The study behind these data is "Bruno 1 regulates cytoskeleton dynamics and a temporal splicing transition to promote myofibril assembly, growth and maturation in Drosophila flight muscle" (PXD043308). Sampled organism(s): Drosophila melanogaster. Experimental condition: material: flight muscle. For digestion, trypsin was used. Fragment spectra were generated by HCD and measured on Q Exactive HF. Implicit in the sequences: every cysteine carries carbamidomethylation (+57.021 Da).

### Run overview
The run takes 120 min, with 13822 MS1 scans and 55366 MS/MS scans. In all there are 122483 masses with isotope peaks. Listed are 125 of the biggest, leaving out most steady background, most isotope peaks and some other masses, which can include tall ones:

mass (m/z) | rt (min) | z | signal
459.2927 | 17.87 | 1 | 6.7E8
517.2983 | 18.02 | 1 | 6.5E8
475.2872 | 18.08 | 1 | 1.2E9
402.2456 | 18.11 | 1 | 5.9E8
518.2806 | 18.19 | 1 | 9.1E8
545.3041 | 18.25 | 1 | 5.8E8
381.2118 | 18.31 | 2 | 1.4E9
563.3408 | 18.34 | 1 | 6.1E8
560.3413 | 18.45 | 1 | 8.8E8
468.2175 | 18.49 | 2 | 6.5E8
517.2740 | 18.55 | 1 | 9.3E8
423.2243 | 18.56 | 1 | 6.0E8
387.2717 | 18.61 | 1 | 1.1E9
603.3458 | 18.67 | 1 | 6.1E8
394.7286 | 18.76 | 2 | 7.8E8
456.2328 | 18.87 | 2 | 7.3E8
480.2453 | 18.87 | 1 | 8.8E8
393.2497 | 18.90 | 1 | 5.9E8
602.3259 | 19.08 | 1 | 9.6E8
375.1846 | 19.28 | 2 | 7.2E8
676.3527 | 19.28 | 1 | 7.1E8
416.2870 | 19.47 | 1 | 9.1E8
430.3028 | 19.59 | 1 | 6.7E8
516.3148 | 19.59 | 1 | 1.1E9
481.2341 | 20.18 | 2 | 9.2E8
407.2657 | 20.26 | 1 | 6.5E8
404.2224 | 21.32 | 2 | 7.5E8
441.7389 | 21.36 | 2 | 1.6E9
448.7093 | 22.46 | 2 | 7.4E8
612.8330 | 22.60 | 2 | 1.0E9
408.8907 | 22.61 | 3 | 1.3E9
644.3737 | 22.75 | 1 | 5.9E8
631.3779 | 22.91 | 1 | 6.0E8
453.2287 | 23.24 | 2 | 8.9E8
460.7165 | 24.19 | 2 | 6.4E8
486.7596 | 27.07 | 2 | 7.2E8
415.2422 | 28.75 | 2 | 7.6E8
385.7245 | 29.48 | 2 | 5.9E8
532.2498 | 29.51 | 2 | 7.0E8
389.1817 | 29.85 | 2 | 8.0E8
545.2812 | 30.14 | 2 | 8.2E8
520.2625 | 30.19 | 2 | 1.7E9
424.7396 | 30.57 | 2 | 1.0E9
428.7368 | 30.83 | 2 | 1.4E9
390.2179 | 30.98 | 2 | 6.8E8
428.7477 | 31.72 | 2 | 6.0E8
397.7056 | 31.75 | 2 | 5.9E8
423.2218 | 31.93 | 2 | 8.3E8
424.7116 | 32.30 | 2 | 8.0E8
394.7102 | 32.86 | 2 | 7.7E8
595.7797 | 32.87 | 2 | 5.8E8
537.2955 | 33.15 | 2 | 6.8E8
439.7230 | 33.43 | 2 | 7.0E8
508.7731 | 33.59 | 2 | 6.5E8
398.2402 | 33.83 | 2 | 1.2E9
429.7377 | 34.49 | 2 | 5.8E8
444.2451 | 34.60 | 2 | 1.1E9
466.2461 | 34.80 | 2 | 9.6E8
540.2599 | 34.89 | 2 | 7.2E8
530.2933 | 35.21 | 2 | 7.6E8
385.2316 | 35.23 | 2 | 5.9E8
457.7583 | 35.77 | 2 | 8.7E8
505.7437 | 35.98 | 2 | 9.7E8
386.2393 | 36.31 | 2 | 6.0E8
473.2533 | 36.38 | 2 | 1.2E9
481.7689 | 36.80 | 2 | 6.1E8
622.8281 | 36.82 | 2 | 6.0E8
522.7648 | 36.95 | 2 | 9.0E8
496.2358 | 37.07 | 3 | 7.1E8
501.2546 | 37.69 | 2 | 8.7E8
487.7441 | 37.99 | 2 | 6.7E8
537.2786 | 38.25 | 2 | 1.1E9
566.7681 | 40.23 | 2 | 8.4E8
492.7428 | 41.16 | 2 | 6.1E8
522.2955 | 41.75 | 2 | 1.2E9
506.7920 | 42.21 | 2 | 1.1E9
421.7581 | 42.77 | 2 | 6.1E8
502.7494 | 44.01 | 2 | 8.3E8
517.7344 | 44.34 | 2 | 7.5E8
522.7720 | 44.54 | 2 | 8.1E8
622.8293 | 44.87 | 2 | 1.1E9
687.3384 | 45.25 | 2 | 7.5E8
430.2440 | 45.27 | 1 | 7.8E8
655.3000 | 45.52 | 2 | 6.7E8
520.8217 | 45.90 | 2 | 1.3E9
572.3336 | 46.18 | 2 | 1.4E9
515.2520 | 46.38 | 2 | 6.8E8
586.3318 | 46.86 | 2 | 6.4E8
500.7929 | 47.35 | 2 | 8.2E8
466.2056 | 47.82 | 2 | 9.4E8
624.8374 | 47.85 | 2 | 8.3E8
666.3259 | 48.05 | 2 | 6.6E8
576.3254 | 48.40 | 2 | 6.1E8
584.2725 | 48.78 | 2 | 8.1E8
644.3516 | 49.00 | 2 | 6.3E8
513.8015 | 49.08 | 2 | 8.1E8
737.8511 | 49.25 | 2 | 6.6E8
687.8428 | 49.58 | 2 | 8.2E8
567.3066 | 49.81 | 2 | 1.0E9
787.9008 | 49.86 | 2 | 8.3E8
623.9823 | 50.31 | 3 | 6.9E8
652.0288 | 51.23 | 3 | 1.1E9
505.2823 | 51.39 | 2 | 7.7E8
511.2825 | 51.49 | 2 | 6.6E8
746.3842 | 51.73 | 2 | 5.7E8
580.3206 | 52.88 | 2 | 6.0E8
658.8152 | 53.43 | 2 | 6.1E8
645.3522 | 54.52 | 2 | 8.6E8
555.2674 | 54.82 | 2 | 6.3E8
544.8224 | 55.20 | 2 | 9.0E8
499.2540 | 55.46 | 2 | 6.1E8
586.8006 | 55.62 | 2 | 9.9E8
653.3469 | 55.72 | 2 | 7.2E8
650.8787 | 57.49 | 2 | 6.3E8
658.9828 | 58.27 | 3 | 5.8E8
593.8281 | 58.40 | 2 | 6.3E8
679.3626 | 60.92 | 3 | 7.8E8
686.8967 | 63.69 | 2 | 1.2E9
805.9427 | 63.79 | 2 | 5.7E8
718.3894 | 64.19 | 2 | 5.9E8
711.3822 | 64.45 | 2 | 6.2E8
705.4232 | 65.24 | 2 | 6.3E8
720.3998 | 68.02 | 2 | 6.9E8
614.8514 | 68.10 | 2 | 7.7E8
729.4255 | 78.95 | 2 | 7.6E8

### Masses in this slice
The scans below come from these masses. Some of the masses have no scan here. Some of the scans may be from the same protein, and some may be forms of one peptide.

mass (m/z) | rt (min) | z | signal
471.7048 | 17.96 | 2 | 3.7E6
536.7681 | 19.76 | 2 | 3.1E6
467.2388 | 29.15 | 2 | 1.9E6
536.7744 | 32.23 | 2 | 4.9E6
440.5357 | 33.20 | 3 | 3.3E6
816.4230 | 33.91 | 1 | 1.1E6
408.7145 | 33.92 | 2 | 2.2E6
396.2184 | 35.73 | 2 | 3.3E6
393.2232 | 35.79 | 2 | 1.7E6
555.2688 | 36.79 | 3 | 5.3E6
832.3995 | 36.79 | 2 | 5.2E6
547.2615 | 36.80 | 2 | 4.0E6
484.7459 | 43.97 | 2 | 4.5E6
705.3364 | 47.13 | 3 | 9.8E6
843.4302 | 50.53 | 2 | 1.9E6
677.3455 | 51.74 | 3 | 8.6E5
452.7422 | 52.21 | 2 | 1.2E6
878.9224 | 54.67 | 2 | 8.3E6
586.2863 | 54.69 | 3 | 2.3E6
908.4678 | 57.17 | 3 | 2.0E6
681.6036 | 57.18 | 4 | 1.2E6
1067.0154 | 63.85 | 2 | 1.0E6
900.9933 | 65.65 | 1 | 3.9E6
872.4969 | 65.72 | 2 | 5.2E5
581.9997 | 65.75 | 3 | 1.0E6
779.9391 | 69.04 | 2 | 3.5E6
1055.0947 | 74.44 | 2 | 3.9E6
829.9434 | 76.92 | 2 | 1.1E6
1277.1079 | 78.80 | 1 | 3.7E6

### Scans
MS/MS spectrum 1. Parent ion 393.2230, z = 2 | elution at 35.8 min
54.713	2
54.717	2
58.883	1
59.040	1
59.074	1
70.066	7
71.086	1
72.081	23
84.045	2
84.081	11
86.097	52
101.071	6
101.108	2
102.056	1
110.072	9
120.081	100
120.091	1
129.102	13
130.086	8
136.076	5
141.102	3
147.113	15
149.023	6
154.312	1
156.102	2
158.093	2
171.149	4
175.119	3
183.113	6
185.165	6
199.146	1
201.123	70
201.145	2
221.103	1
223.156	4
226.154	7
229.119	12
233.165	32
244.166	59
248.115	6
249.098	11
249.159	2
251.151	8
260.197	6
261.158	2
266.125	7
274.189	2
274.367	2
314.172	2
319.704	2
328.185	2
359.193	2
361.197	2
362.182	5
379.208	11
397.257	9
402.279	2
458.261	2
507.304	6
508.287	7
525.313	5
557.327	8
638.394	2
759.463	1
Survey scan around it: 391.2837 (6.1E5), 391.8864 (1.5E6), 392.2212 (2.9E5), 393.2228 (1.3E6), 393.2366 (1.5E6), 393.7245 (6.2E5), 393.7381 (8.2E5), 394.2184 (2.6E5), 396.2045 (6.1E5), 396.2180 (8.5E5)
Peak assignments:
* 147.113 = y1 +K
* 244.166 = y2 +P
* 359.193 = y3 +D
* 458.261 = y4 +V
* 557.327 = y5 +V
* 229.119 = b2 +DI
* 328.185 = b3 +V
* 129.102 = y1-H2O
* 130.086 = y1-NH3
* 226.154 = y2-H2O
* 201.123 = a2
* 171.149 = VV-CO internal
* 199.146 = VV internal
* 314.172 = VVD internal
* 70.066 = P immonium
* 72.081 = V immonium
* 84.081 = K-NH3 immonium
* 86.097 = L/I immonium
* 101.108 = K immonium
ID: DIVVDPK
Assignment confidence: 99%

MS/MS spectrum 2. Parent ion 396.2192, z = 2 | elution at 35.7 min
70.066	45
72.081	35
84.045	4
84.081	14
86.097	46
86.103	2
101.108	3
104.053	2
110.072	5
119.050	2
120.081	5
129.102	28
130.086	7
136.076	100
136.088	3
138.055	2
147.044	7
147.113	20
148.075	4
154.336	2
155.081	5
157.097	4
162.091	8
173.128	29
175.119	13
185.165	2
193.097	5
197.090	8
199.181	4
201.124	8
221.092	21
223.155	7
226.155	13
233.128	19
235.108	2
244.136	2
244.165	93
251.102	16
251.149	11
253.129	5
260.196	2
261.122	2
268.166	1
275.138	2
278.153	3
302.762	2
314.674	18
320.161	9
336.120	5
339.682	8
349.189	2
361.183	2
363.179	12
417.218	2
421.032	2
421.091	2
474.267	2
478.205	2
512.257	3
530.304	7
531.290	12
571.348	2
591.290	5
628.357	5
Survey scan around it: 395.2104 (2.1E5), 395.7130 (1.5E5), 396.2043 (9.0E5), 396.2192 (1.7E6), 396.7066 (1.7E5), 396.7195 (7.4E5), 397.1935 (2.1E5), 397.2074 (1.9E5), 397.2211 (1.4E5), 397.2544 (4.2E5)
Peak assignments:
* 147.113 = y1 +K
* 244.165 = y2 +P
* 571.348 = y5 +VID
* 221.092 = b2 +YG
* 320.161 = b3 +V
* 129.102 = y1-H2O
* 130.086 = y1-NH3
* 226.155 = y2-H2O
* 193.097 = a2
* 157.097 = GV internal
* 70.066 = P immonium
* 72.081 = V immonium
* 84.081 = K-NH3 immonium
* 86.097 = L/I immonium
* 101.108 = K immonium
* 136.076 = Y immonium
ID: YGVIDPK
Assignment confidence: 95%

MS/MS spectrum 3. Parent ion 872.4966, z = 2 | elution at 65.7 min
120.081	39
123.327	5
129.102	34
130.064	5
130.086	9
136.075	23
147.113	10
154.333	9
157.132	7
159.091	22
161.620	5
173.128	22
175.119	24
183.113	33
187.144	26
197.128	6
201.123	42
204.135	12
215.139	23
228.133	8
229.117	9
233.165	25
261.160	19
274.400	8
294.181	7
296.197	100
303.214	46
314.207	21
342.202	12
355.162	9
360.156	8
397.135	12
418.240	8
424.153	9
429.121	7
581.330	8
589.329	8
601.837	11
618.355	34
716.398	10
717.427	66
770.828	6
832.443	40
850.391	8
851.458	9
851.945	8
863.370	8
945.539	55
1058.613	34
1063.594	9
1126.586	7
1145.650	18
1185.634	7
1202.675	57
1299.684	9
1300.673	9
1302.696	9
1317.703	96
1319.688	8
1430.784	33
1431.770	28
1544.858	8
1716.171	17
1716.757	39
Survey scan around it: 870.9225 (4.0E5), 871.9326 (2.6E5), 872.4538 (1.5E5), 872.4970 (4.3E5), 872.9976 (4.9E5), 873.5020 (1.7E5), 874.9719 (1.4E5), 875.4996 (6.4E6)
Peak assignments:
* 147.113 = y1 +K
* 303.214 = y2 +R
* 418.240 = y3 +D
* 618.355 = y5 +SI
* 717.427 = y6 +V
* 832.443 = y7 +D
* 945.539 = y8 +L
* 1058.613 = y9 +L
* 1145.650 = y10 +S
* 1202.675 = y11 +G
* 601.837 = y11(2+)
* 1317.703 = y12 +D
* 1430.784 = y13 +L
* 201.123 = b2 +VT
* 314.207 = b3 +L
* 129.102 = y1-H2O
* 130.086 = y1-NH3
* 1185.634 = y11-NH3
* 1299.684 = y12-H2O
* 1300.673 = y12-NH3
* 183.113 = b2-H2O
* 296.197 = b3-H2O
* 581.330 = b6-H2O
* 173.128 = a2
* 187.144 = TL-CO internal
* 197.128 = TL-H2O internal
* 215.139 = TL internal
* 229.117 = LD internal
* 342.202 = LLD internal
ID: VTLLDGSLLDVSIDRK
Assignment confidence: 99%

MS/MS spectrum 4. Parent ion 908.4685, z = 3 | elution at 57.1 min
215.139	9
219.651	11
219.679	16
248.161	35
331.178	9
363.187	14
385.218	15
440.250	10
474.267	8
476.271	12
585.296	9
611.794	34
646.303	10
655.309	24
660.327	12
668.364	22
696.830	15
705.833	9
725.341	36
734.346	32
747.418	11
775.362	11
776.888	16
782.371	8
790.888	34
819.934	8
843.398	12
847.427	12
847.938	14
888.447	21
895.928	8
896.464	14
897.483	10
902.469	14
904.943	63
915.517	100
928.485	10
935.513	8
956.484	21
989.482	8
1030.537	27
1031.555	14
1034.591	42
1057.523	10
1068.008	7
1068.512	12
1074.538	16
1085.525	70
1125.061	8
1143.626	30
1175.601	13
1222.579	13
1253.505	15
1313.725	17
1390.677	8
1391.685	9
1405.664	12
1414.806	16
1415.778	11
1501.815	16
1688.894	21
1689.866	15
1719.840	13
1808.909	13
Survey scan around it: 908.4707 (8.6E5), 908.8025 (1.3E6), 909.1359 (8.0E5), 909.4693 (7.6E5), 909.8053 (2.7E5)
Peak assignments:
* 248.161 = y2 +TK
* 363.187 = y3 +D
* 476.271 = y4 +I
* 747.418 = y7 +TGL
* 915.517 = y9 +PA
* 1030.537 = y10 +D
* 1143.626 = y11 +L
* 1313.725 = y13 +GI
* 1501.815 = y15 +ST
* 819.934 = y16(2+) +H
* 385.218 = b3 +RID
* 585.296 = b5 +AE
* 843.398 = b8 +NGS
* 956.484 = b9 +I
* 1085.525 = b10 +E
* 1222.579 = b11 +H
* 611.794 = b11(2+)
* 655.309 = b12(2+) +S
* 705.833 = b13(2+) +T
* 734.346 = b14(2+) +G
* 790.888 = b15(2+) +I
* 847.427 = b16(2+) +L
* 904.943 = b17(2+) +D
* 1068.008 = b21(2+)
* 1068.512 = b10-NH3
* 646.303 = b12-H2O(2+)
* 696.830 = b13-H2O(2+)
* 725.341 = b14-H2O(2+)
* 782.371 = b15-NH3(2+)
* 895.928 = b17-H2O(2+)
* 928.485 = a9
* 1057.523 = a10
* 902.469 = precursor-H2O(3+)
* 440.250 = PATGL internal
ID: RIDAENGSIEHSTGILDPATGLIDTK
Assignment confidence: 99%

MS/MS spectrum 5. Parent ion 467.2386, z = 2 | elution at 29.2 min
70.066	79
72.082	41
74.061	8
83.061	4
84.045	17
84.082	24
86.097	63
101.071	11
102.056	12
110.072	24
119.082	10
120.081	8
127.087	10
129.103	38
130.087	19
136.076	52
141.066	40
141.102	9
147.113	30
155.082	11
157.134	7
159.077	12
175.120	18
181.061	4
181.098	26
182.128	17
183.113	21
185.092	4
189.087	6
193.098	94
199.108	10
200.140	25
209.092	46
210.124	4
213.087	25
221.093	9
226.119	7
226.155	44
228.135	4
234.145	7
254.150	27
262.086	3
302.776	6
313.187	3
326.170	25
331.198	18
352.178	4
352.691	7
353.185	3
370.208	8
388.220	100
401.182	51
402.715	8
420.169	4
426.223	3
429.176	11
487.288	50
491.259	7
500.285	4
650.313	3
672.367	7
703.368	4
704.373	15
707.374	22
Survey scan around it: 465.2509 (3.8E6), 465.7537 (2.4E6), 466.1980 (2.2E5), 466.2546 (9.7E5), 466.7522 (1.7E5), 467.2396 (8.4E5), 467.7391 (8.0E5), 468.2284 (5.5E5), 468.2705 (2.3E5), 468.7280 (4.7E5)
Peak assignments:
* 147.113 = y1 +K
* 234.145 = y2 +S
* 331.198 = y3 +P
* 388.220 = y4 +G
* 487.288 = y5 +V
* 707.374 = y7 +GY
* 402.715 = y8(2+) +P
* 129.103 = y1-H2O
* 130.087 = y1-NH3
* 313.187 = y3-H2O
* 370.208 = y4-H2O
* 209.092 = b2-H2O
* 429.176 = b4-H2O
* 102.056 = a1
* 199.108 = a2
* 127.087 = PG-CO internal
* 155.082 = PG internal
* 185.092 = PS internal
* 193.098 = GY-CO internal
* 221.093 = GY internal
* 254.150 = VGP internal
* 70.066 = P immonium
* 72.082 = V immonium
* 84.045 = E-H2O immonium
* 84.082 = K-NH3 immonium
* 136.076 = Y immonium
ID: EPGYVGPSK
Assignment confidence: 98%

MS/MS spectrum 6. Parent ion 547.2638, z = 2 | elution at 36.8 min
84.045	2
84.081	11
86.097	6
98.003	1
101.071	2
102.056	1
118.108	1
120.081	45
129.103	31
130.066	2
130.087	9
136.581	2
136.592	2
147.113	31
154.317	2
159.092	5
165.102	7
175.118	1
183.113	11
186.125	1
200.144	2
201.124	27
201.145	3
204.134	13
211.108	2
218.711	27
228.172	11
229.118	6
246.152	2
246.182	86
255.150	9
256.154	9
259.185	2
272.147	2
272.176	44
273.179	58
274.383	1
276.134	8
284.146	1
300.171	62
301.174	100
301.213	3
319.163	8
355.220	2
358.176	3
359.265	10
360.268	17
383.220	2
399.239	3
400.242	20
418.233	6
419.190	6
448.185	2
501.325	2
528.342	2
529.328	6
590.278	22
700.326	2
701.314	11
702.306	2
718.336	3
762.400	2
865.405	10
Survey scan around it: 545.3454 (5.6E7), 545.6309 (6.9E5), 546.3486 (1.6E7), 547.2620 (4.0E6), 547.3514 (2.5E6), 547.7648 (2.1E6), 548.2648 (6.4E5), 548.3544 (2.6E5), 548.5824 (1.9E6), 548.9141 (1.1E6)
Peak assignments:
* 147.113 = y1 +K
* 204.134 = y2 +G
* 319.163 = y3 +D
* 418.233 = y4 +V
* 590.278 = y6 +GD
* 718.336 = y7 +Q
* 865.405 = y8 +F
* 229.118 = b2 +EV
* 129.103 = y1-H2O
* 130.087 = y1-NH3
* 186.125 = y2-H2O
* 700.326 = y7-H2O
* 701.314 = y7-NH3
* 211.108 = b2-H2O
* 358.176 = b3-H2O
* 102.056 = a1
* 201.124 = a2
* 448.185 = FQGD internal
* 84.045 = E-H2O immonium
* 84.081 = K-NH3 immonium
* 101.071 = Q immonium
* 120.081 = F immonium
ID: EVFQGDVDGK
Assignment confidence: 99%

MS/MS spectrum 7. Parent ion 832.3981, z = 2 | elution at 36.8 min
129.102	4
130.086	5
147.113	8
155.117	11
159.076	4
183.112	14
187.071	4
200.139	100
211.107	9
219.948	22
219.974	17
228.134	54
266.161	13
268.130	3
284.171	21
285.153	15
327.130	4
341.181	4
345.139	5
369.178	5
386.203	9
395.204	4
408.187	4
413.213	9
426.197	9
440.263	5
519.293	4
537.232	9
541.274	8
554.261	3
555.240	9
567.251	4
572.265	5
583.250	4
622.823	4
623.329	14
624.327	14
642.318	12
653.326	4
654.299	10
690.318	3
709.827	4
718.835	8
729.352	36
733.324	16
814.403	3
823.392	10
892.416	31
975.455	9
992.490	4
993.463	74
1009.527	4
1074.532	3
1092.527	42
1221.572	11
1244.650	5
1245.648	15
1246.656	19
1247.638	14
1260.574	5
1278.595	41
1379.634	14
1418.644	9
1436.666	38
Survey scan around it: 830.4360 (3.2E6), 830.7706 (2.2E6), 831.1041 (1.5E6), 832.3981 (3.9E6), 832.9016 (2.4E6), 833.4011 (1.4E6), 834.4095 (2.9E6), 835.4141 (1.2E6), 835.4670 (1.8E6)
Peak assignments:
* 147.113 = y1 +K
* 284.171 = y2 +H
* 413.213 = y3 +E
* 541.274 = y4 +Q
* 642.318 = y5 +T
* 729.352 = y6 +S
* 892.416 = y7 +Y
* 993.463 = y8 +T
* 1092.527 = y9 +V
* 1221.572 = y10 +E
* 1278.595 = y11 +G
* 1379.634 = y12 +T
* 690.318 = y12(2+)
* 1436.666 = y13 +G
* 718.835 = y13(2+)
* 228.134 = b2 +NL
* 285.153 = b3 +G
* 386.203 = b4 +T
* 572.265 = b6 +GE
* 129.102 = y1-H2O
* 130.086 = y1-NH3
* 266.161 = y2-H2O
* 395.204 = y3-H2O
* 975.455 = y8-H2O
* 1260.574 = y11-H2O
* 1418.644 = y13-H2O
* 709.827 = y13-H2O(2+)
* 211.107 = b2-NH3
* 268.130 = b3-NH3
* 369.178 = b4-NH3
* 426.197 = b5-NH3
* 554.261 = b6-H2O
* 555.240 = b6-NH3
* 653.326 = b7-H2O
* 200.139 = a2
* 823.392 = precursor-H2O(2+)
* 159.076 = GT internal
* 187.071 = GE internal
* 345.139 = GTGE internal
ID: NLGTGEVTYSTQEHK
Assignment confidence: 99%

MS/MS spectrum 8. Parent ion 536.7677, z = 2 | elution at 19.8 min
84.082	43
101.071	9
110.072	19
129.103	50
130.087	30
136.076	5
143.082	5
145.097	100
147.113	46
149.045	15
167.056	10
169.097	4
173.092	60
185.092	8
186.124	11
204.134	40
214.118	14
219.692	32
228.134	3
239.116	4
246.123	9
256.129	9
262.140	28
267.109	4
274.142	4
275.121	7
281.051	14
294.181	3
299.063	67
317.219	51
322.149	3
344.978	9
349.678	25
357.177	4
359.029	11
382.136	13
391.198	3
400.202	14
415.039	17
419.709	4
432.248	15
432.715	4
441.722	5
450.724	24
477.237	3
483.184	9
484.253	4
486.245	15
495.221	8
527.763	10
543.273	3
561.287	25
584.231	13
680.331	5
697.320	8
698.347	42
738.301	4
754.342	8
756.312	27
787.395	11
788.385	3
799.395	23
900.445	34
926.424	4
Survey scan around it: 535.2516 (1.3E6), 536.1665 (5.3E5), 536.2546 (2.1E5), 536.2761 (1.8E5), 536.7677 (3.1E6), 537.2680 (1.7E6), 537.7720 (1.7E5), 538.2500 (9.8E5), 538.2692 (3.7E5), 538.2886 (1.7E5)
Peak assignments:
* 147.113 = y1 +K
* 204.134 = y2 +G
* 317.219 = y3 +L
* 432.248 = y4 +D
* 561.287 = y5 +E
* 698.347 = y6 +H
* 349.678 = y6(2+)
* 799.395 = y7 +T
* 400.202 = y7(2+)
* 900.445 = y8 +T
* 450.724 = y8(2+)
* 486.245 = y9(2+) +A
* 173.092 = b2 +TA
* 274.142 = b3 +T
* 756.312 = b7
* 926.424 = b9 +LG
* 129.103 = y1-H2O
* 130.087 = y1-NH3
* 186.124 = y2-H2O
* 543.273 = y5-H2O
* 680.331 = y6-H2O
* 391.198 = y7-H2O(2+)
* 441.722 = y8-H2O(2+)
* 477.237 = y9-H2O(2+)
* 256.129 = b3-H2O
* 357.177 = b4-H2O
* 738.301 = b7-H2O
* 145.097 = a2
* 527.763 = precursor-H2O(2+)
* 239.116 = TH internal
* 267.109 = HE internal
* 382.136 = HED internal
* 483.184 = THED internal
* 495.221 = HEDL internal
* 84.082 = K-NH3 immonium
* 110.072 = H immonium
ID: TATTHEDLGK
Assignment confidence: 99%

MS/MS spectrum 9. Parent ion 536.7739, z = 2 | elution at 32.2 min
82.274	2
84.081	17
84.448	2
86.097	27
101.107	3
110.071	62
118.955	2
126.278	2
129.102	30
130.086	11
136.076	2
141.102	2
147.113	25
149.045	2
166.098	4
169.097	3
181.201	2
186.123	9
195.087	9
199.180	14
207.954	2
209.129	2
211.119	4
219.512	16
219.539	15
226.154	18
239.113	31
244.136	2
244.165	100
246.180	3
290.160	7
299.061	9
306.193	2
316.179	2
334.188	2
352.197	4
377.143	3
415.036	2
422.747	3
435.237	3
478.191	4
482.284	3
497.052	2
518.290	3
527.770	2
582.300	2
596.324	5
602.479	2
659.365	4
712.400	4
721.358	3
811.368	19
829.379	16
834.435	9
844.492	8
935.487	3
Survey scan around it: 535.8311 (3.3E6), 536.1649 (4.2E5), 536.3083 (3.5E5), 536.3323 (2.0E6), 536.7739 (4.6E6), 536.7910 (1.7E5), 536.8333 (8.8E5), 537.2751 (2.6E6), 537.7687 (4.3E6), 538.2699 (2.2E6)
Peak assignments:
* 147.113 = y1 +K
* 244.165 = y2 +P
* 721.358 = y6
* 834.435 = y7 +I
* 935.487 = y8 +T
* 239.113 = b2 +HT
* 352.197 = b3 +I
* 829.379 = b7
* 129.102 = y1-H2O
* 130.086 = y1-NH3
* 226.154 = y2-H2O
* 334.188 = b3-H2O
* 435.237 = b4-H2O
* 582.300 = b5-H2O
* 811.368 = b7-H2O
* 211.119 = a2
* 527.770 = precursor-H2O(2+)
* 377.143 = FND internal
* 478.191 = TFND internal
* 84.081 = K-NH3 immonium
* 86.097 = L/I immonium
* 101.107 = K immonium
* 110.071 = H immonium
ID: HTITFNDPK
Assignment confidence: 99%

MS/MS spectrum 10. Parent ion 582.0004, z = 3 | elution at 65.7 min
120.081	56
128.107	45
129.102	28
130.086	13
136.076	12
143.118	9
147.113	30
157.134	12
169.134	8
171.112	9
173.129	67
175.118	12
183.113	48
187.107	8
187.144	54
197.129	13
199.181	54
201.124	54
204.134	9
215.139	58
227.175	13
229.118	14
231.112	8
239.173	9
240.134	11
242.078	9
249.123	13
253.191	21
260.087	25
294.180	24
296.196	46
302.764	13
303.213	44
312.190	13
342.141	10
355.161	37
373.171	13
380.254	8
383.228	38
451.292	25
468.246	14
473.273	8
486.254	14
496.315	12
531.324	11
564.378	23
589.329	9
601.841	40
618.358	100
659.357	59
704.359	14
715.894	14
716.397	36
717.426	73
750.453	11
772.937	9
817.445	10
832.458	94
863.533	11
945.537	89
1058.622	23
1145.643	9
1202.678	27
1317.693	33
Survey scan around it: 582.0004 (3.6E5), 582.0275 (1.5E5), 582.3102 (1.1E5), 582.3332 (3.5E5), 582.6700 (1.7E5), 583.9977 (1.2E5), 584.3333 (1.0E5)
Same neutral mass as scan 3, at another charge and at about the same time. Recurring here: that scan's y6, y7, y8, y9, y10, y11, y11(2+) and y12.
Peak assignments:
* 147.113 = y1 +K
* 303.213 = y2 +R
* 531.324 = y4 +ID
* 618.358 = y5 +S
* 717.426 = y6 +V
* 832.458 = y7 +D
* 945.537 = y8 +L
* 473.273 = y8(2+)
* 1058.622 = y9 +L
* 1145.643 = y10 +S
* 1202.678 = y11 +G
* 601.841 = y11(2+)
* 1317.693 = y12 +D
* 659.357 = y12(2+)
* 715.894 = y13(2+) +L
* 201.124 = b2 +VT
* 129.102 = y1-H2O
* 130.086 = y1-NH3
* 183.113 = b2-H2O
* 296.196 = b3-H2O
* 173.129 = a2
* 187.107 = VS internal
* 187.144 = TL-CO internal
* 197.129 = TL-H2O internal
* 199.181 = LL-CO internal
* 215.139 = TL internal
* 227.175 = LL internal
* 229.118 = LD internal
* 242.078 = DGS-H2O internal
* 260.087 = DGS internal
* 373.171 = LDGS internal
ID: VTLLDGSLLDVSIDRK
Assignment confidence: 99%

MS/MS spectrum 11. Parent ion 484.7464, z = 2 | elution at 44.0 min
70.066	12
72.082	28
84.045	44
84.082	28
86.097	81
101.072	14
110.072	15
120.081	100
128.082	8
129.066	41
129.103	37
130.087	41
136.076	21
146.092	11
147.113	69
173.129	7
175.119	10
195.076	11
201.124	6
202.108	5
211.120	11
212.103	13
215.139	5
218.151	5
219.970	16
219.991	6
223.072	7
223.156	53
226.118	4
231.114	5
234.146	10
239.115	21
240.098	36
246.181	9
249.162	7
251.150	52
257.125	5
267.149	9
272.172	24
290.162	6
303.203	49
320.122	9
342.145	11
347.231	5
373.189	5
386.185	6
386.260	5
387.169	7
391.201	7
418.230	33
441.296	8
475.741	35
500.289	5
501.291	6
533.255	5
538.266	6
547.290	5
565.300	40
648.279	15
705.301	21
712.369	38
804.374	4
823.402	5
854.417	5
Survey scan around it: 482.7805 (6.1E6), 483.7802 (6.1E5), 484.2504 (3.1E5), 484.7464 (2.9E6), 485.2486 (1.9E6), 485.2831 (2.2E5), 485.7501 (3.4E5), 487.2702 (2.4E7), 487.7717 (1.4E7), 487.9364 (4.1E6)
Peak assignments:
* 147.113 = y1 +K
* 246.181 = y2 +V
* 303.203 = y3 +G
* 418.230 = y4 +D
* 565.300 = y5 +F
* 712.369 = y6 +F
* 257.125 = b2 +QQ
* 129.103 = y1-H2O
* 130.087 = y1-NH3
* 547.290 = y5-H2O
* 823.402 = y7-NH3
* 239.115 = b2-H2O
* 240.098 = b2-NH3
* 386.185 = b3-H2O
* 387.169 = b3-NH3
* 533.255 = b4-H2O
* 648.279 = b5-H2O
* 705.301 = b6-H2O
* 804.374 = b7-H2O
* 101.072 = a1
* 475.741 = precursor-H2O(2+)
* 320.122 = FDG internal
* 72.082 = V immonium
* 84.045 = Q-NH3 immonium
* 84.082 = K-NH3 immonium
* 120.081 = F immonium
ID: QQFFDGVK
Assignment confidence: 99%

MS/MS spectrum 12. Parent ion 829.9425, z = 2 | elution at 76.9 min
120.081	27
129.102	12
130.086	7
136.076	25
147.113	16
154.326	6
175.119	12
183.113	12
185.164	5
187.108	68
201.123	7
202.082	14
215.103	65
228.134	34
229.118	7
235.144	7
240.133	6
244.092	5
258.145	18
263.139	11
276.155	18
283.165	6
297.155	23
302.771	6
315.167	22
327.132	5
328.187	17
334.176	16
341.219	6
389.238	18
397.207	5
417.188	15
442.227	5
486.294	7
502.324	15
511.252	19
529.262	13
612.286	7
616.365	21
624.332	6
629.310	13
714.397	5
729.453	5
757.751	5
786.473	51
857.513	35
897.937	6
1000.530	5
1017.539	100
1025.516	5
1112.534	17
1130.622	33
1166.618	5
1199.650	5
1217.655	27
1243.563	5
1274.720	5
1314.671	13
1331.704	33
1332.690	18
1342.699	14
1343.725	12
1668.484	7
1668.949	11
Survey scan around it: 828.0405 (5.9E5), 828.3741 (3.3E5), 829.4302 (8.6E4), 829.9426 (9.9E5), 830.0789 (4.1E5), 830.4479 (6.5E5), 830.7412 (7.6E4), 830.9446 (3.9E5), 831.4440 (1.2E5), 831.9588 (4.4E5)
Peak assignments:
* 147.113 = y1 +K
* 276.155 = y2 +E
* 389.238 = y3 +I
* 502.324 = y4 +L
* 616.365 = y5 +N
* 729.453 = y6 +L
* 786.473 = y7 +G
* 857.513 = y8 +A
* 1017.539 = y9 +C
* 1130.622 = y10 +I
* 1217.655 = y11 +S
* 1331.704 = y12 +N
* 215.103 = b2 +DV
* 328.187 = b3 +I
* 442.227 = b4 +N
* 529.262 = b5 +S
* 129.102 = y1-H2O
* 130.086 = y1-NH3
* 258.145 = y2-H2O
* 1199.650 = y11-H2O
* 1314.671 = y12-NH3
* 511.252 = b5-H2O
* 624.332 = b6-H2O
* 1025.516 = b10-H2O
* 187.108 = a2
* 183.113 = SI-H2O internal
* 201.123 = SI internal
* 202.082 = NS internal
* 228.134 = IN internal
* 297.155 = INS-H2O internal
* 315.167 = INS internal
* 341.219 = LNL internal
ID: DVINSICAGLNLIEK
Assignment confidence: 99%

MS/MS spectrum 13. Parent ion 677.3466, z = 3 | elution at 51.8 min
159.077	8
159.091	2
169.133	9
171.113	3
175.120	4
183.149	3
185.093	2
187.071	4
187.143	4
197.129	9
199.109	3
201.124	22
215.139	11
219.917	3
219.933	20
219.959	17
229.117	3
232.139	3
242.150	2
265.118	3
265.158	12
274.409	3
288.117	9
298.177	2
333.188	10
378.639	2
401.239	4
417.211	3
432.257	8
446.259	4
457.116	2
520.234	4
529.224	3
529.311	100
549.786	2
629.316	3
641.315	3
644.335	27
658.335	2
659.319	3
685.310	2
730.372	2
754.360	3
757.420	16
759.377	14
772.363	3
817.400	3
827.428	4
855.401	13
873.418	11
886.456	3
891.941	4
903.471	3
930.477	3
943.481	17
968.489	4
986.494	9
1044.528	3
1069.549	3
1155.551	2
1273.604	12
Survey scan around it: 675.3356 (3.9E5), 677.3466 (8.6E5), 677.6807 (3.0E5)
Peak assignments:
* 175.120 = y1 +R
* 232.139 = y2 +G
* 333.188 = y3 +T
* 432.257 = y4 +V
* 529.311 = y5 +P
* 265.158 = y5(2+)
* 644.335 = y6 +D
* 757.420 = y7 +I
* 886.456 = y8 +E
* 943.481 = y9 +G
* 1044.528 = y10 +T
* 641.315 = b6
* 772.363 = b7 +M
* 873.418 = b8 +T
* 986.494 = b9 +L
* 1273.604 = b12 +TGE
* 185.093 = b2-H2O
* 754.360 = b7-H2O
* 855.401 = b8-H2O
* 968.489 = b9-H2O
* 159.077 = TG internal
* 169.133 = PV-CO internal
* 187.071 = GE internal
* 187.143 = TL-CO internal
* 197.129 = PV internal
* 201.124 = TV internal
* 215.139 = TL internal
* 229.117 = ID internal
* 288.117 = TGE internal
* 298.177 = PVT internal
ID: TTVTHTMTLTGEIDPVTGR
Assignment confidence: 99%

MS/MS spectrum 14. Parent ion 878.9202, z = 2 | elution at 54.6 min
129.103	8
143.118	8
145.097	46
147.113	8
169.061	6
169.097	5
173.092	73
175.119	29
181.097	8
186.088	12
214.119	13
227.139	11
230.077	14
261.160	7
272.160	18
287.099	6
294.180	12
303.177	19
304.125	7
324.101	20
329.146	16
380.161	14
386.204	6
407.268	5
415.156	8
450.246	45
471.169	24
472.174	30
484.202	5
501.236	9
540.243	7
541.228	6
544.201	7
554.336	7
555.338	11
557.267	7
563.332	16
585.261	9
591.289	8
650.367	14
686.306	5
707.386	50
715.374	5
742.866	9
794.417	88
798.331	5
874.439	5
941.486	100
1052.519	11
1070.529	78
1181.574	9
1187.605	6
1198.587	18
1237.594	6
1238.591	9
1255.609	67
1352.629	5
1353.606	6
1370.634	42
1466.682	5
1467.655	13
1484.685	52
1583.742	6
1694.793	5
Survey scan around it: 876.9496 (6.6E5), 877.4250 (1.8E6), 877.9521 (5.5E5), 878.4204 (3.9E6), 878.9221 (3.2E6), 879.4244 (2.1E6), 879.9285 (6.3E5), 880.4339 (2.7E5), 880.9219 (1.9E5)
Peak assignments:
* 147.113 = y1 +K
* 874.439 = y7
* 1187.605 = y10 +AEL
* 742.866 = y13(2+) +PAE
* 186.088 = b2 +GQ
* 129.103 = y1-H2O
* 1370.634 = y12-NH3
* 169.061 = b2-NH3
ID: GQSPAEAELHYLENAK
Assignment confidence: 55%
Other contenders: SGNGGGGGGGNNRRQQQR (confidence 10%)
The fragments do not clearly separate these candidates.

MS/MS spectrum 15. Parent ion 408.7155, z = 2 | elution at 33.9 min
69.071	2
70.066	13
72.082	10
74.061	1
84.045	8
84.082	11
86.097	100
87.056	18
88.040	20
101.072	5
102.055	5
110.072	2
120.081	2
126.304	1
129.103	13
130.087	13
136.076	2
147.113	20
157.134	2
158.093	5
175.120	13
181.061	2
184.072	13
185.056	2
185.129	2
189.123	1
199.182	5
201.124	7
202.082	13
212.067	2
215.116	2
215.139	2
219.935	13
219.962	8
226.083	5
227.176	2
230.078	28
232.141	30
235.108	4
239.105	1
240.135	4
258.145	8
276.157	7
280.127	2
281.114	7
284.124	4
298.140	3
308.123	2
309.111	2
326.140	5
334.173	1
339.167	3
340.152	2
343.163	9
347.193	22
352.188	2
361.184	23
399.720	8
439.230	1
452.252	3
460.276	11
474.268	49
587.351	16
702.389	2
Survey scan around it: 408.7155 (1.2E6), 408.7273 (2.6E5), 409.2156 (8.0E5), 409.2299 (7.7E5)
Peak assignments:
* 175.120 = y1 +R
* 232.141 = y2 +G
* 361.184 = y3 +E
* 474.268 = y4 +L
* 587.351 = y5 +I
* 702.389 = y6 +D
* 230.078 = b2 +ND
* 343.163 = b3 +I
* 158.093 = y1-NH3
* 215.116 = y2-NH3
* 212.067 = b2-H2O
* 326.140 = b3-NH3
* 87.056 = a1
* 202.082 = a2
* 199.182 = IL-CO internal
* 227.176 = IL internal
* 84.045 = E-H2O immonium
* 86.097 = L/I immonium
* 88.040 = D immonium
* 102.055 = E immonium
ID: NDILEGR
Assignment confidence: 99%

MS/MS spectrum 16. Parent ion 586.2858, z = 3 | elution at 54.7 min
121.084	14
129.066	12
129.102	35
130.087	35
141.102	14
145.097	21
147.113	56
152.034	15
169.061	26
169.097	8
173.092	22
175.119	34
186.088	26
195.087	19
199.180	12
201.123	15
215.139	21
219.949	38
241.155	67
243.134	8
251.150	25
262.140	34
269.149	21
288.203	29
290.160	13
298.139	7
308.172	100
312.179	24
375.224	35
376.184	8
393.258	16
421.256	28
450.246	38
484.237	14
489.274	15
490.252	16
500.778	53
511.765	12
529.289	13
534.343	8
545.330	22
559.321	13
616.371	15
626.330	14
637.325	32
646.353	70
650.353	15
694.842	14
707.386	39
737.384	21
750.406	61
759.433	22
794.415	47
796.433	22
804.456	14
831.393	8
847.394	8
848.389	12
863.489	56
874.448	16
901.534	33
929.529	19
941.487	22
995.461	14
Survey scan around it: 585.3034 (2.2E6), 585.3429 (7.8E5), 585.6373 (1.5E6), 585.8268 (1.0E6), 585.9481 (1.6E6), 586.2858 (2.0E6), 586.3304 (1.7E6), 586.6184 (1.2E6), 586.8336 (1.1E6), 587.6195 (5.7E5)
Peak assignments:
* 147.113 = y1 +K
* 737.384 = y6
* 874.448 = y7 +H
* 186.088 = b2 +GQ
* 129.102 = y1-H2O
* 130.087 = y1-NH3
* 201.123 = y2-NH3
* 169.061 = b2-NH3
ID: GQSPAEAELHYLENAK
Assignment confidence: 90%
Probable second peptide in the scan: LGHLIFDLDK (2+), giving y2 262.140, b3 308.172, y3 375.224, b4 421.256, y4 490.252, b5 534.343, y6 750.406, b7 796.433, y7 863.489

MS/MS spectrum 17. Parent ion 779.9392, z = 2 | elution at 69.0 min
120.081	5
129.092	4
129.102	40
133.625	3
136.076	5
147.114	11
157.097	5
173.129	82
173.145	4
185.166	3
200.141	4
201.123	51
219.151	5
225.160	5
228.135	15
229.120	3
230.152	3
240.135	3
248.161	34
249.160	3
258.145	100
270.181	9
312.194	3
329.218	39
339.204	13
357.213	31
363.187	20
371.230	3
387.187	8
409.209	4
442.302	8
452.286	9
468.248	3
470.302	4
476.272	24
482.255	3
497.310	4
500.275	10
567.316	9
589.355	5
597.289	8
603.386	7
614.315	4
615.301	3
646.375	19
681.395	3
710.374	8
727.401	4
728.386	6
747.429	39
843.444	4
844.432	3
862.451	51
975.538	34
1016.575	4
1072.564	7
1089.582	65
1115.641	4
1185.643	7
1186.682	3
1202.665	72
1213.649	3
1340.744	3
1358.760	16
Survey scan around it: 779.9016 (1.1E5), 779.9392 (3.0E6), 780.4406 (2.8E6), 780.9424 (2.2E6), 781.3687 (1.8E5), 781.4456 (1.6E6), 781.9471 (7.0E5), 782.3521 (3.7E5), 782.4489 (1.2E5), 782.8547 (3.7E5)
Peak assignments:
* 147.114 = y1 +K
* 248.161 = y2 +T
* 363.187 = y3 +D
* 476.272 = y4 +L
* 589.355 = y5 +L
* 646.375 = y6 +G
* 747.429 = y7 +T
* 862.451 = y8 +D
* 975.538 = y9 +L
* 1089.582 = y10 +N
* 1202.665 = y11 +L
* 1358.760 = y13 +GV
* 201.123 = b2 +SL
* 258.145 = b3 +G
* 357.213 = b4 +V
* 470.302 = b5 +L
* 129.102 = y1-H2O
* 844.432 = y8-H2O
* 1072.564 = y10-NH3
* 1185.643 = y11-NH3
* 1340.744 = y13-H2O
* 240.135 = b3-H2O
* 339.204 = b4-H2O
* 452.286 = b5-H2O
* 567.316 = b6-NH3
* 173.129 = a2
* 230.152 = a3
* 329.218 = a4
* 442.302 = a5
* 157.097 = GV internal
* 200.141 = LN-CO internal
* 228.135 = LN internal
* 229.120 = LD internal
* 270.181 = LGV internal
* 387.187 = LDTG internal
ID: SLGVLNLDTGLLDTK
Assignment confidence: 99%

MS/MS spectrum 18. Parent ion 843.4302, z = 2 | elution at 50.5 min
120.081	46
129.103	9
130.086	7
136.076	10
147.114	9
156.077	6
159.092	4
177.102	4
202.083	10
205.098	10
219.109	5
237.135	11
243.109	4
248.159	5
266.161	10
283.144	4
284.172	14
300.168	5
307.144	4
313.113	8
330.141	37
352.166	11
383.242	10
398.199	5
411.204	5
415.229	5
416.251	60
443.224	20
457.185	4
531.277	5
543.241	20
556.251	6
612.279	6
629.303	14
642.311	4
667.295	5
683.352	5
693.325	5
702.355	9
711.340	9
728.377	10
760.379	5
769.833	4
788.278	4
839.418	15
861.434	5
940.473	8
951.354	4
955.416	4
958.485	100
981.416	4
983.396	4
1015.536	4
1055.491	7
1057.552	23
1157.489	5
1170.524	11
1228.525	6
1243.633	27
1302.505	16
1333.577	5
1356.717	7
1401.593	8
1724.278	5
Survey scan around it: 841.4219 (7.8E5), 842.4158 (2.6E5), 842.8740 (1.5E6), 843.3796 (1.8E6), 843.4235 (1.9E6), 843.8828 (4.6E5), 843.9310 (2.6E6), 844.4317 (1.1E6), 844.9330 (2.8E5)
Peak assignments:
* 147.114 = y1 +K
* 248.159 = y2 +T
* 416.251 = y4 +PA
* 531.277 = y5 +D
* 760.379 = y8 +GAT
* 861.434 = y9 +T
* 958.485 = y10 +P
* 1057.552 = y11 +V
* 1243.633 = y12 +W
* 1356.717 = y13 +I
* 202.083 = b2 +SN
* 330.141 = b3 +Q
* 443.224 = b4 +I
* 629.303 = b5 +W
* 728.377 = b6 +V
* 129.103 = y1-H2O
* 130.086 = y1-NH3
* 940.473 = y10-H2O
* 313.113 = b3-NH3
* 612.279 = b5-NH3
* 711.340 = b6-NH3
* 415.229 = a4
* 243.109 = NQ internal
* 300.168 = IW internal
* 543.241 = PTGATD internal
* 159.092 = W immonium
ID: SNQIWVPTGATDPATK
Assignment confidence: 99%

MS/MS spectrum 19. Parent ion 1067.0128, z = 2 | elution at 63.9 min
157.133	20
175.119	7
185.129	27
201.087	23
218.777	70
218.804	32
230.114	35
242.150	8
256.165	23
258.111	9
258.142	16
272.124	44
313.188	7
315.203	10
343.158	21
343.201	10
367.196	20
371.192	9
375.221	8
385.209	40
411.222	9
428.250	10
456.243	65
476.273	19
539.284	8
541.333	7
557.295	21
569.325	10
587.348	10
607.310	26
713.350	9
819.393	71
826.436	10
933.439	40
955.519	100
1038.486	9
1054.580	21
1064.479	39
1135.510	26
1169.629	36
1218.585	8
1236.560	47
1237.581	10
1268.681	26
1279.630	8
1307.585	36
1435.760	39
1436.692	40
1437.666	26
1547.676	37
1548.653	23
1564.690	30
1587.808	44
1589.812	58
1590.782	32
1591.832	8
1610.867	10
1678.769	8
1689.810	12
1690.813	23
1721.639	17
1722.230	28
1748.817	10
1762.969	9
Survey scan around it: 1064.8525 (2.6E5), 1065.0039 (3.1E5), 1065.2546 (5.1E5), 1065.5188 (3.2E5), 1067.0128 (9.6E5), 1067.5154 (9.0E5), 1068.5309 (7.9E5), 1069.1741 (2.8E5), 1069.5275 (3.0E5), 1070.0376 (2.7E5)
Peak assignments:
* 375.221 = y3 +VEK
* 476.273 = y4 +T
* 607.310 = y5 +M
* 819.393 = y7 +PD
* 933.439 = y8 +N
* 1064.479 = y9 +M
* 1135.510 = y10 +A
* 1236.560 = y11 +T
* 1307.585 = y12 +A
* 1564.690 = y14 +QE
* 1748.817 = y16 +AI
* 185.129 = b2 +AL
* 256.165 = b3 +A
* 385.209 = b4 +E
* 456.243 = b5 +A
* 569.325 = b6 +I
* 826.436 = b8 +QE
* 258.142 = y2-H2O
* 1547.676 = y14-NH3
* 367.196 = b4-H2O
* 157.133 = a2
* 428.250 = a5
* 541.333 = a6
* 272.124 = AEA internal
* 313.188 = AIQ internal
* 371.192 = IQE internal
ID: ALAEAIQEATAMNPDMTVEK
Assignment confidence: 99%

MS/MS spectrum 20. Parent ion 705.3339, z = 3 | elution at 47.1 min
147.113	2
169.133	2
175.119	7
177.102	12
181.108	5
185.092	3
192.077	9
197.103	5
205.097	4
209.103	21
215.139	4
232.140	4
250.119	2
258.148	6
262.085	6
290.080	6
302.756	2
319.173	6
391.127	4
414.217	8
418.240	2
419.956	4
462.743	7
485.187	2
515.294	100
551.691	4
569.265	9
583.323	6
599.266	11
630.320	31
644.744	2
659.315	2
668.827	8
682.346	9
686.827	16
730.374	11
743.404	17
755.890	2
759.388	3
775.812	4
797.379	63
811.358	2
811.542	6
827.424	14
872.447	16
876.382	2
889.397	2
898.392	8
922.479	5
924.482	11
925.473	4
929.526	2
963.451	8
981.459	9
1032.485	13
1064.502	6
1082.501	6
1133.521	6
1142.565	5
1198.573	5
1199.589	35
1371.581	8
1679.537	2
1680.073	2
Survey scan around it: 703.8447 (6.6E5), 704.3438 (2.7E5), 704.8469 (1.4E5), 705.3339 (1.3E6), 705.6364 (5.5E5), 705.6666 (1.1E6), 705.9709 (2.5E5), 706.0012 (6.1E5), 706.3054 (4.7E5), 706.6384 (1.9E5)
Peak assignments:
* 175.119 = y1 +R
* 232.140 = y2 +G
* 319.173 = y3 +S
* 418.240 = y4 +V
* 515.294 = y5 +P
* 258.148 = y5(2+)
* 630.320 = y6 +D
* 743.404 = y7 +I
* 872.447 = y8 +E
* 1032.485 = y9 +C
* 1133.521 = y10 +T
* 659.315 = y12(2+) +PS
* 569.265 = b5
* 682.346 = b6 +I
* 797.379 = b7 +D
* 981.459 = b9 +PS
* 1082.501 = b10 +T
* 1371.581 = b12 +CE
* 197.103 = b2-NH3
* 963.451 = b9-H2O
* 1064.502 = b10-H2O
* 889.397 = b16-H2O(2+)
* 185.092 = PS internal
* 262.085 = TC internal
* 290.080 = CE internal
* 391.127 = TCE internal
ID: GRPEEIDPSTCEIDPVSGR
Assignment confidence: 99%

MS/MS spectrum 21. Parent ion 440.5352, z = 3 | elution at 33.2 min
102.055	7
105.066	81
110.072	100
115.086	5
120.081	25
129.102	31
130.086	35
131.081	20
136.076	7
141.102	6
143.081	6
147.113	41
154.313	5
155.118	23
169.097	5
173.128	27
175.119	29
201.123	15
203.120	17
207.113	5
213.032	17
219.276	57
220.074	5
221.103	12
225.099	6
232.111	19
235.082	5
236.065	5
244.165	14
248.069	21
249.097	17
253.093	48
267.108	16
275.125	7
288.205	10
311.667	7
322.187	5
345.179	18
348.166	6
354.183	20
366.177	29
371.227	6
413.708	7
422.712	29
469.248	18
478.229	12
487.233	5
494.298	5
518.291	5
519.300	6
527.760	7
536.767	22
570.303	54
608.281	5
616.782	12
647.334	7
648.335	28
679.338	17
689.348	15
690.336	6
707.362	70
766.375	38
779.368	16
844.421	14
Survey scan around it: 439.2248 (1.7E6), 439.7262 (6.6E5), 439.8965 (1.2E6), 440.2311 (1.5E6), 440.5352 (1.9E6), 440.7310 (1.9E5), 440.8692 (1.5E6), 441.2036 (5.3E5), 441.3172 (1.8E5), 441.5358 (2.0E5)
Peak assignments:
* 175.119 = y1 +R
* 322.187 = y2 +F
* 469.248 = y3 +F
* 570.303 = y4 +T
* 707.362 = y5 +H
* 354.183 = y5(2+)
* 844.421 = y6 +H
* 422.712 = y6(2+)
* 487.233 = y7(2+) +E
* 536.767 = y8(2+) +V
* 616.782 = y9(2+) +C
* 248.069 = b2 +SC
* 689.348 = y5-H2O
* 690.336 = y5-NH3
* 345.179 = y5-H2O(2+)
* 413.708 = y6-H2O(2+)
* 478.229 = y7-H2O(2+)
* 527.760 = y8-H2O(2+)
* 220.074 = a2
* 249.097 = EH-H2O internal
* 267.108 = EH internal
* 275.125 = HH internal
* 348.166 = VEH-H2O internal
* 366.177 = VEH internal
* 102.055 = E immonium
* 110.072 = H immonium
* 120.081 = F immonium
ID: SCVEHHTFFR
Assignment confidence: 99%

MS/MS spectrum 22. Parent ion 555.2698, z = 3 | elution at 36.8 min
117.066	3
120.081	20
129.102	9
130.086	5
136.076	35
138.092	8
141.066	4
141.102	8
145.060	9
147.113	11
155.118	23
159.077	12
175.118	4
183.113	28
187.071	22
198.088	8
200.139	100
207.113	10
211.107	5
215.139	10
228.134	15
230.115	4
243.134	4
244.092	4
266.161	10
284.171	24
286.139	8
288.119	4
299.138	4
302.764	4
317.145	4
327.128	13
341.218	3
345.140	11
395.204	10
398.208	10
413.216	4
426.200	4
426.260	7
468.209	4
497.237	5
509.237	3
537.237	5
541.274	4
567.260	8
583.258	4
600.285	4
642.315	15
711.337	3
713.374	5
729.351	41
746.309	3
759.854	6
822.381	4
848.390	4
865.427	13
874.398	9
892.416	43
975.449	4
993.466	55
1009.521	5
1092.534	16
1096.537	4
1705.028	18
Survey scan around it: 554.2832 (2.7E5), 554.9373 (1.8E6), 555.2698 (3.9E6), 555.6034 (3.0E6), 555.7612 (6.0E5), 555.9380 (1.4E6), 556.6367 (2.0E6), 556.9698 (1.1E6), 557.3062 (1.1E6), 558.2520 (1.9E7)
Same neutral mass as scan 7, in a different charge state and at about the same time. Recurring here: scan 7's y2, y3, y4, y5, y6, y7, y8 and y9.
Peak assignments:
* 147.113 = y1 +K
* 284.171 = y2 +H
* 413.216 = y3 +E
* 207.113 = y3(2+)
* 541.274 = y4 +Q
* 642.315 = y5 +T
* 729.351 = y6 +S
* 892.416 = y7 +Y
* 993.466 = y8 +T
* 497.237 = y8(2+)
* 1092.534 = y9 +V
* 228.134 = b2 +NL
* 129.102 = y1-H2O
* 130.086 = y1-NH3
* 266.161 = y2-H2O
* 395.204 = y3-H2O
* 711.337 = y6-H2O
* 874.398 = y7-H2O
* 975.449 = y8-H2O
* 211.107 = b2-NH3
* 426.200 = b5-NH3
* 200.139 = a2
* 141.066 = GT-H2O internal
* 159.077 = GT internal
* 187.071 = GE internal
* 230.115 = TQ internal
* 286.139 = GEV internal
* 288.119 = TGE internal
* 317.145 = STQ internal
* 345.140 = GTGE internal
* 136.076 = Y immonium
ID: NLGTGEVTYSTQEHK
Assignment confidence: 99%

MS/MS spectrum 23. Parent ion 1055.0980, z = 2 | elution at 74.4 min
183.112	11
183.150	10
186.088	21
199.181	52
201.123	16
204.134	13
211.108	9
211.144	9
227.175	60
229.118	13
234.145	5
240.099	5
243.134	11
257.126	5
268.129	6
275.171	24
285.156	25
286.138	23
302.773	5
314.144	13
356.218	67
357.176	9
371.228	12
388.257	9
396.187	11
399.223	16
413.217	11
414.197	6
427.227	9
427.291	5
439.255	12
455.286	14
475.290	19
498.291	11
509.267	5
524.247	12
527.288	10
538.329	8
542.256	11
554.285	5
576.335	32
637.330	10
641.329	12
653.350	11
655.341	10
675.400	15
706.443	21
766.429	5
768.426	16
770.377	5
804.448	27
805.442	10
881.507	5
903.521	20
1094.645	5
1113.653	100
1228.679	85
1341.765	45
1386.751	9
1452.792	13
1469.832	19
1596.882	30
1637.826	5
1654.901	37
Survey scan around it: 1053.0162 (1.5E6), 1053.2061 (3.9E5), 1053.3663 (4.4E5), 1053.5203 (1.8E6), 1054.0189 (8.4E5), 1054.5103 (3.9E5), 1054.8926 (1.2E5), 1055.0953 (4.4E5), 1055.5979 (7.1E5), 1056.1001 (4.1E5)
Peak assignments:
* 204.134 = y2 +GK
* 275.171 = y3 +A
* 388.257 = y4 +L
* 475.290 = y5 +S
* 576.335 = y6 +T
* 675.400 = y7 +V
* 804.448 = y8 +E
* 903.521 = y9 +V
* 1113.653 = y11 +PI
* 1228.679 = y12 +D
* 1341.765 = y13 +I
* 1469.832 = y14 +Q
* 1654.901 = y16 +GQ
* 227.175 = b2 +LI
* 356.218 = b3 +E
* 455.286 = b4 +V
* 768.426 = b7 +GQQ
* 881.507 = b8 +I
* 371.228 = y4-NH3
* 1452.792 = y14-NH3
* 199.181 = a2
* 427.291 = a4
* 183.112 = VT-H2O internal
* 183.150 = PI-CO internal
* 186.088 = GQ internal
* 201.123 = VT internal
* 211.108 = EV-H2O internal
* 211.144 = PI internal
* 229.118 = EV internal
* 243.134 = IE internal
* 257.126 = QQ internal
* 268.129 = EVG-H2O internal
* 285.156 = VGQ internal
* 286.138 = EVG internal
* 314.144 = GQQ internal
* 357.176 = QID internal
* 399.223 = IEVG internal
* 413.217 = VGQQ internal
* 414.197 = EVGQ internal
* 427.227 = GQQI internal
* 439.255 = IDPI internal
ID: LIEVGQQIDPIVEVTSLAGK
Assignment confidence: 99%

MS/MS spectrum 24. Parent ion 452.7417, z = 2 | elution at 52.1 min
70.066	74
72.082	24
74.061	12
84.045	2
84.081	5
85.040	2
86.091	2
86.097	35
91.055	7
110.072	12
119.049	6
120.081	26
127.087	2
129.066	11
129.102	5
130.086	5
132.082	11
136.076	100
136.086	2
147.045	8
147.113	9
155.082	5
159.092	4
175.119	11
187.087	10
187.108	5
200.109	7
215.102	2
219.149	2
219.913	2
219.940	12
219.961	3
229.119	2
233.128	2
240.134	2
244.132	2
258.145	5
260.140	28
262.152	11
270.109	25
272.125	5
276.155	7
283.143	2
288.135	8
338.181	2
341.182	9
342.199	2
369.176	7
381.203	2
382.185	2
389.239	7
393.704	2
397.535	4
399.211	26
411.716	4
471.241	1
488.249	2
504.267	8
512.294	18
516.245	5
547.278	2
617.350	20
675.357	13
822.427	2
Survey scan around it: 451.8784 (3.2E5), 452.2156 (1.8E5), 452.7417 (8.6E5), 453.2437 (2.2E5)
Peak assignments:
* 147.113 = y1 +K
* 276.155 = y2 +E
* 389.239 = y3 +L
* 504.267 = y4 +D
* 617.350 = y5 +L
* 288.135 = b2 +TW
* 516.245 = b4 +LD
* 129.102 = y1-H2O
* 130.086 = y1-NH3
* 258.145 = y2-H2O
* 393.704 = y6-NH3(2+)
* 74.061 = a1
* 260.140 = a2
* 488.249 = a4
* 84.045 = E-H2O immonium
* 84.081 = K-NH3 immonium
* 86.097 = L/I immonium
* 159.092 = W immonium
ID: TWLDLEK
Assignment confidence: 90%

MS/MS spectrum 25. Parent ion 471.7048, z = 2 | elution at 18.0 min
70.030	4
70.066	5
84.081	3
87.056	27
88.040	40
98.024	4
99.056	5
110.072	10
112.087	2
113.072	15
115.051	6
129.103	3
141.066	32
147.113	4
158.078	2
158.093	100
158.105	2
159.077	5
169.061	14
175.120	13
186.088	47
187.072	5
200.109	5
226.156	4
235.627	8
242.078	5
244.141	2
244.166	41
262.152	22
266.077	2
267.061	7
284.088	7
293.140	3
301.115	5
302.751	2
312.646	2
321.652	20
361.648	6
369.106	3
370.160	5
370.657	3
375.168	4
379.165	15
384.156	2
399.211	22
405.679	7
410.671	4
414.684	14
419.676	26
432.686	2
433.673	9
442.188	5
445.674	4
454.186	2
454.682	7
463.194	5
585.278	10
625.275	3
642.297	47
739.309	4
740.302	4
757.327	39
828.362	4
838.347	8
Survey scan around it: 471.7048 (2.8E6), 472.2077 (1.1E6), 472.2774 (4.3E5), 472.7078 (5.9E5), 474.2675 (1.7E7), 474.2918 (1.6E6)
Peak assignments:
* 175.120 = y1 +R
* 262.152 = y2 +S
* 399.211 = y3 +H
* 235.627 = y4(2+) +A
* 585.278 = y5 +D
* 293.140 = y5(2+)
* 642.297 = y6 +G
* 321.652 = y6(2+)
* 757.327 = y7 +D
* 379.165 = y7(2+)
* 828.362 = y8 +A
* 414.684 = y8(2+)
* 186.088 = b2 +NA
* 301.115 = b3 +D
* 244.141 = y2-H2O
* 625.275 = y6-NH3
* 312.646 = y6-H2O(2+)
* 739.309 = y7-H2O
* 740.302 = y7-NH3
* 370.160 = y7-H2O(2+)
* 405.679 = y8-H2O(2+)
* 169.061 = b2-NH3
* 284.088 = b3-NH3
* 87.056 = a1
* 158.093 = a2
* 463.194 = precursor-NH3(2+)
* 159.077 = AD-CO internal
* 187.072 = AD internal
* 88.040 = D immonium
* 110.072 = H immonium
* 112.087 = R-NH3 immonium
ID: NADGDAHSR
Assignment confidence: 99%

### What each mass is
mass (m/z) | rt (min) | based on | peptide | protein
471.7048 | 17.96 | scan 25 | NADGDAHSR | cora
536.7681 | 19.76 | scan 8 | TATTHEDLGK | cora
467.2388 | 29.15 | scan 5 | EPGYVGPSK | cora
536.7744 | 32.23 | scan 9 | HTITFNDPK | cora
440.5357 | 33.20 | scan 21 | SCVEHHTFFR | cora
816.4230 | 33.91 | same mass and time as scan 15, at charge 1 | NDILEGR | cora
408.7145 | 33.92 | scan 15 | NDILEGR | cora
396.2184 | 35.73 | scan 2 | YGVIDPK | cora
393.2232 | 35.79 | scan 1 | DIVVDPK | cora
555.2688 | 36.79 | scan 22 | NLGTGEVTYSTQEHK | cora
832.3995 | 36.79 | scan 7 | NLGTGEVTYSTQEHK | cora
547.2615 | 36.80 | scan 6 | EVFQGDVDGK | cora
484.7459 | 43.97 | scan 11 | QQFFDGVK | cora
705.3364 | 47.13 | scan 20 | GRPEEIDPSTCEIDPVSGR | cora
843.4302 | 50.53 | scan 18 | SNQIWVPTGATDPATK | cora
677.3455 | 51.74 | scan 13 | TTVTHTMTLTGEIDPVTGR | cora
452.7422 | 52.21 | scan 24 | TWLDLEK | cora
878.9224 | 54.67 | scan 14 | GQSPAEAELHYLENAK (uncertain) | cora, if the peptide is right
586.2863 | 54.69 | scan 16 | GQSPAEAELHYLENAK | cora
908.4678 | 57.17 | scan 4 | RIDAENGSIEHSTGILDPATGLIDTK | cora
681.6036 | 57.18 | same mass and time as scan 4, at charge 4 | RIDAENGSIEHSTGILDPATGLIDTK | cora
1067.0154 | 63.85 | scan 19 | ALAEAIQEATAMNPDMTVEK | cora
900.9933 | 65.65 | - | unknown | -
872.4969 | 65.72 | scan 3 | VTLLDGSLLDVSIDRK | cora
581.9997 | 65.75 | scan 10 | VTLLDGSLLDVSIDRK | cora
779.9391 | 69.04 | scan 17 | SLGVLNLDTGLLDTK | cora
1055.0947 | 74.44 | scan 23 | LIEVGQQIDPIVEVTSLAGK | cora
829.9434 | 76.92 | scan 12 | DVINSICAGLNLIEK | cora
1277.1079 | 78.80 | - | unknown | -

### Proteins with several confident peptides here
- Scans 1, 2, 3, 4, 5, 6, 7, 8, 9, 10, 11, 12, 13, 15, 16, 17, 18, 19, 20, 21, 22, 23, 24 and 25: 22 peptides of Protein 4.1 homolog (cora, Q9V8R9). These scans cover residues 36-51, 56-70, 85-91, 133-139, 199-214, 302-311, 392-400, 722-730, 797-829, 844-853, 915-929, 985-1004, 1045-1053, 1119-1141, 1248-1266, 1303-1321, 1380-1387, 1466-1480, 1502-1511 and 1671-1690 of its 1698 residues. Scan 14 may belong here too.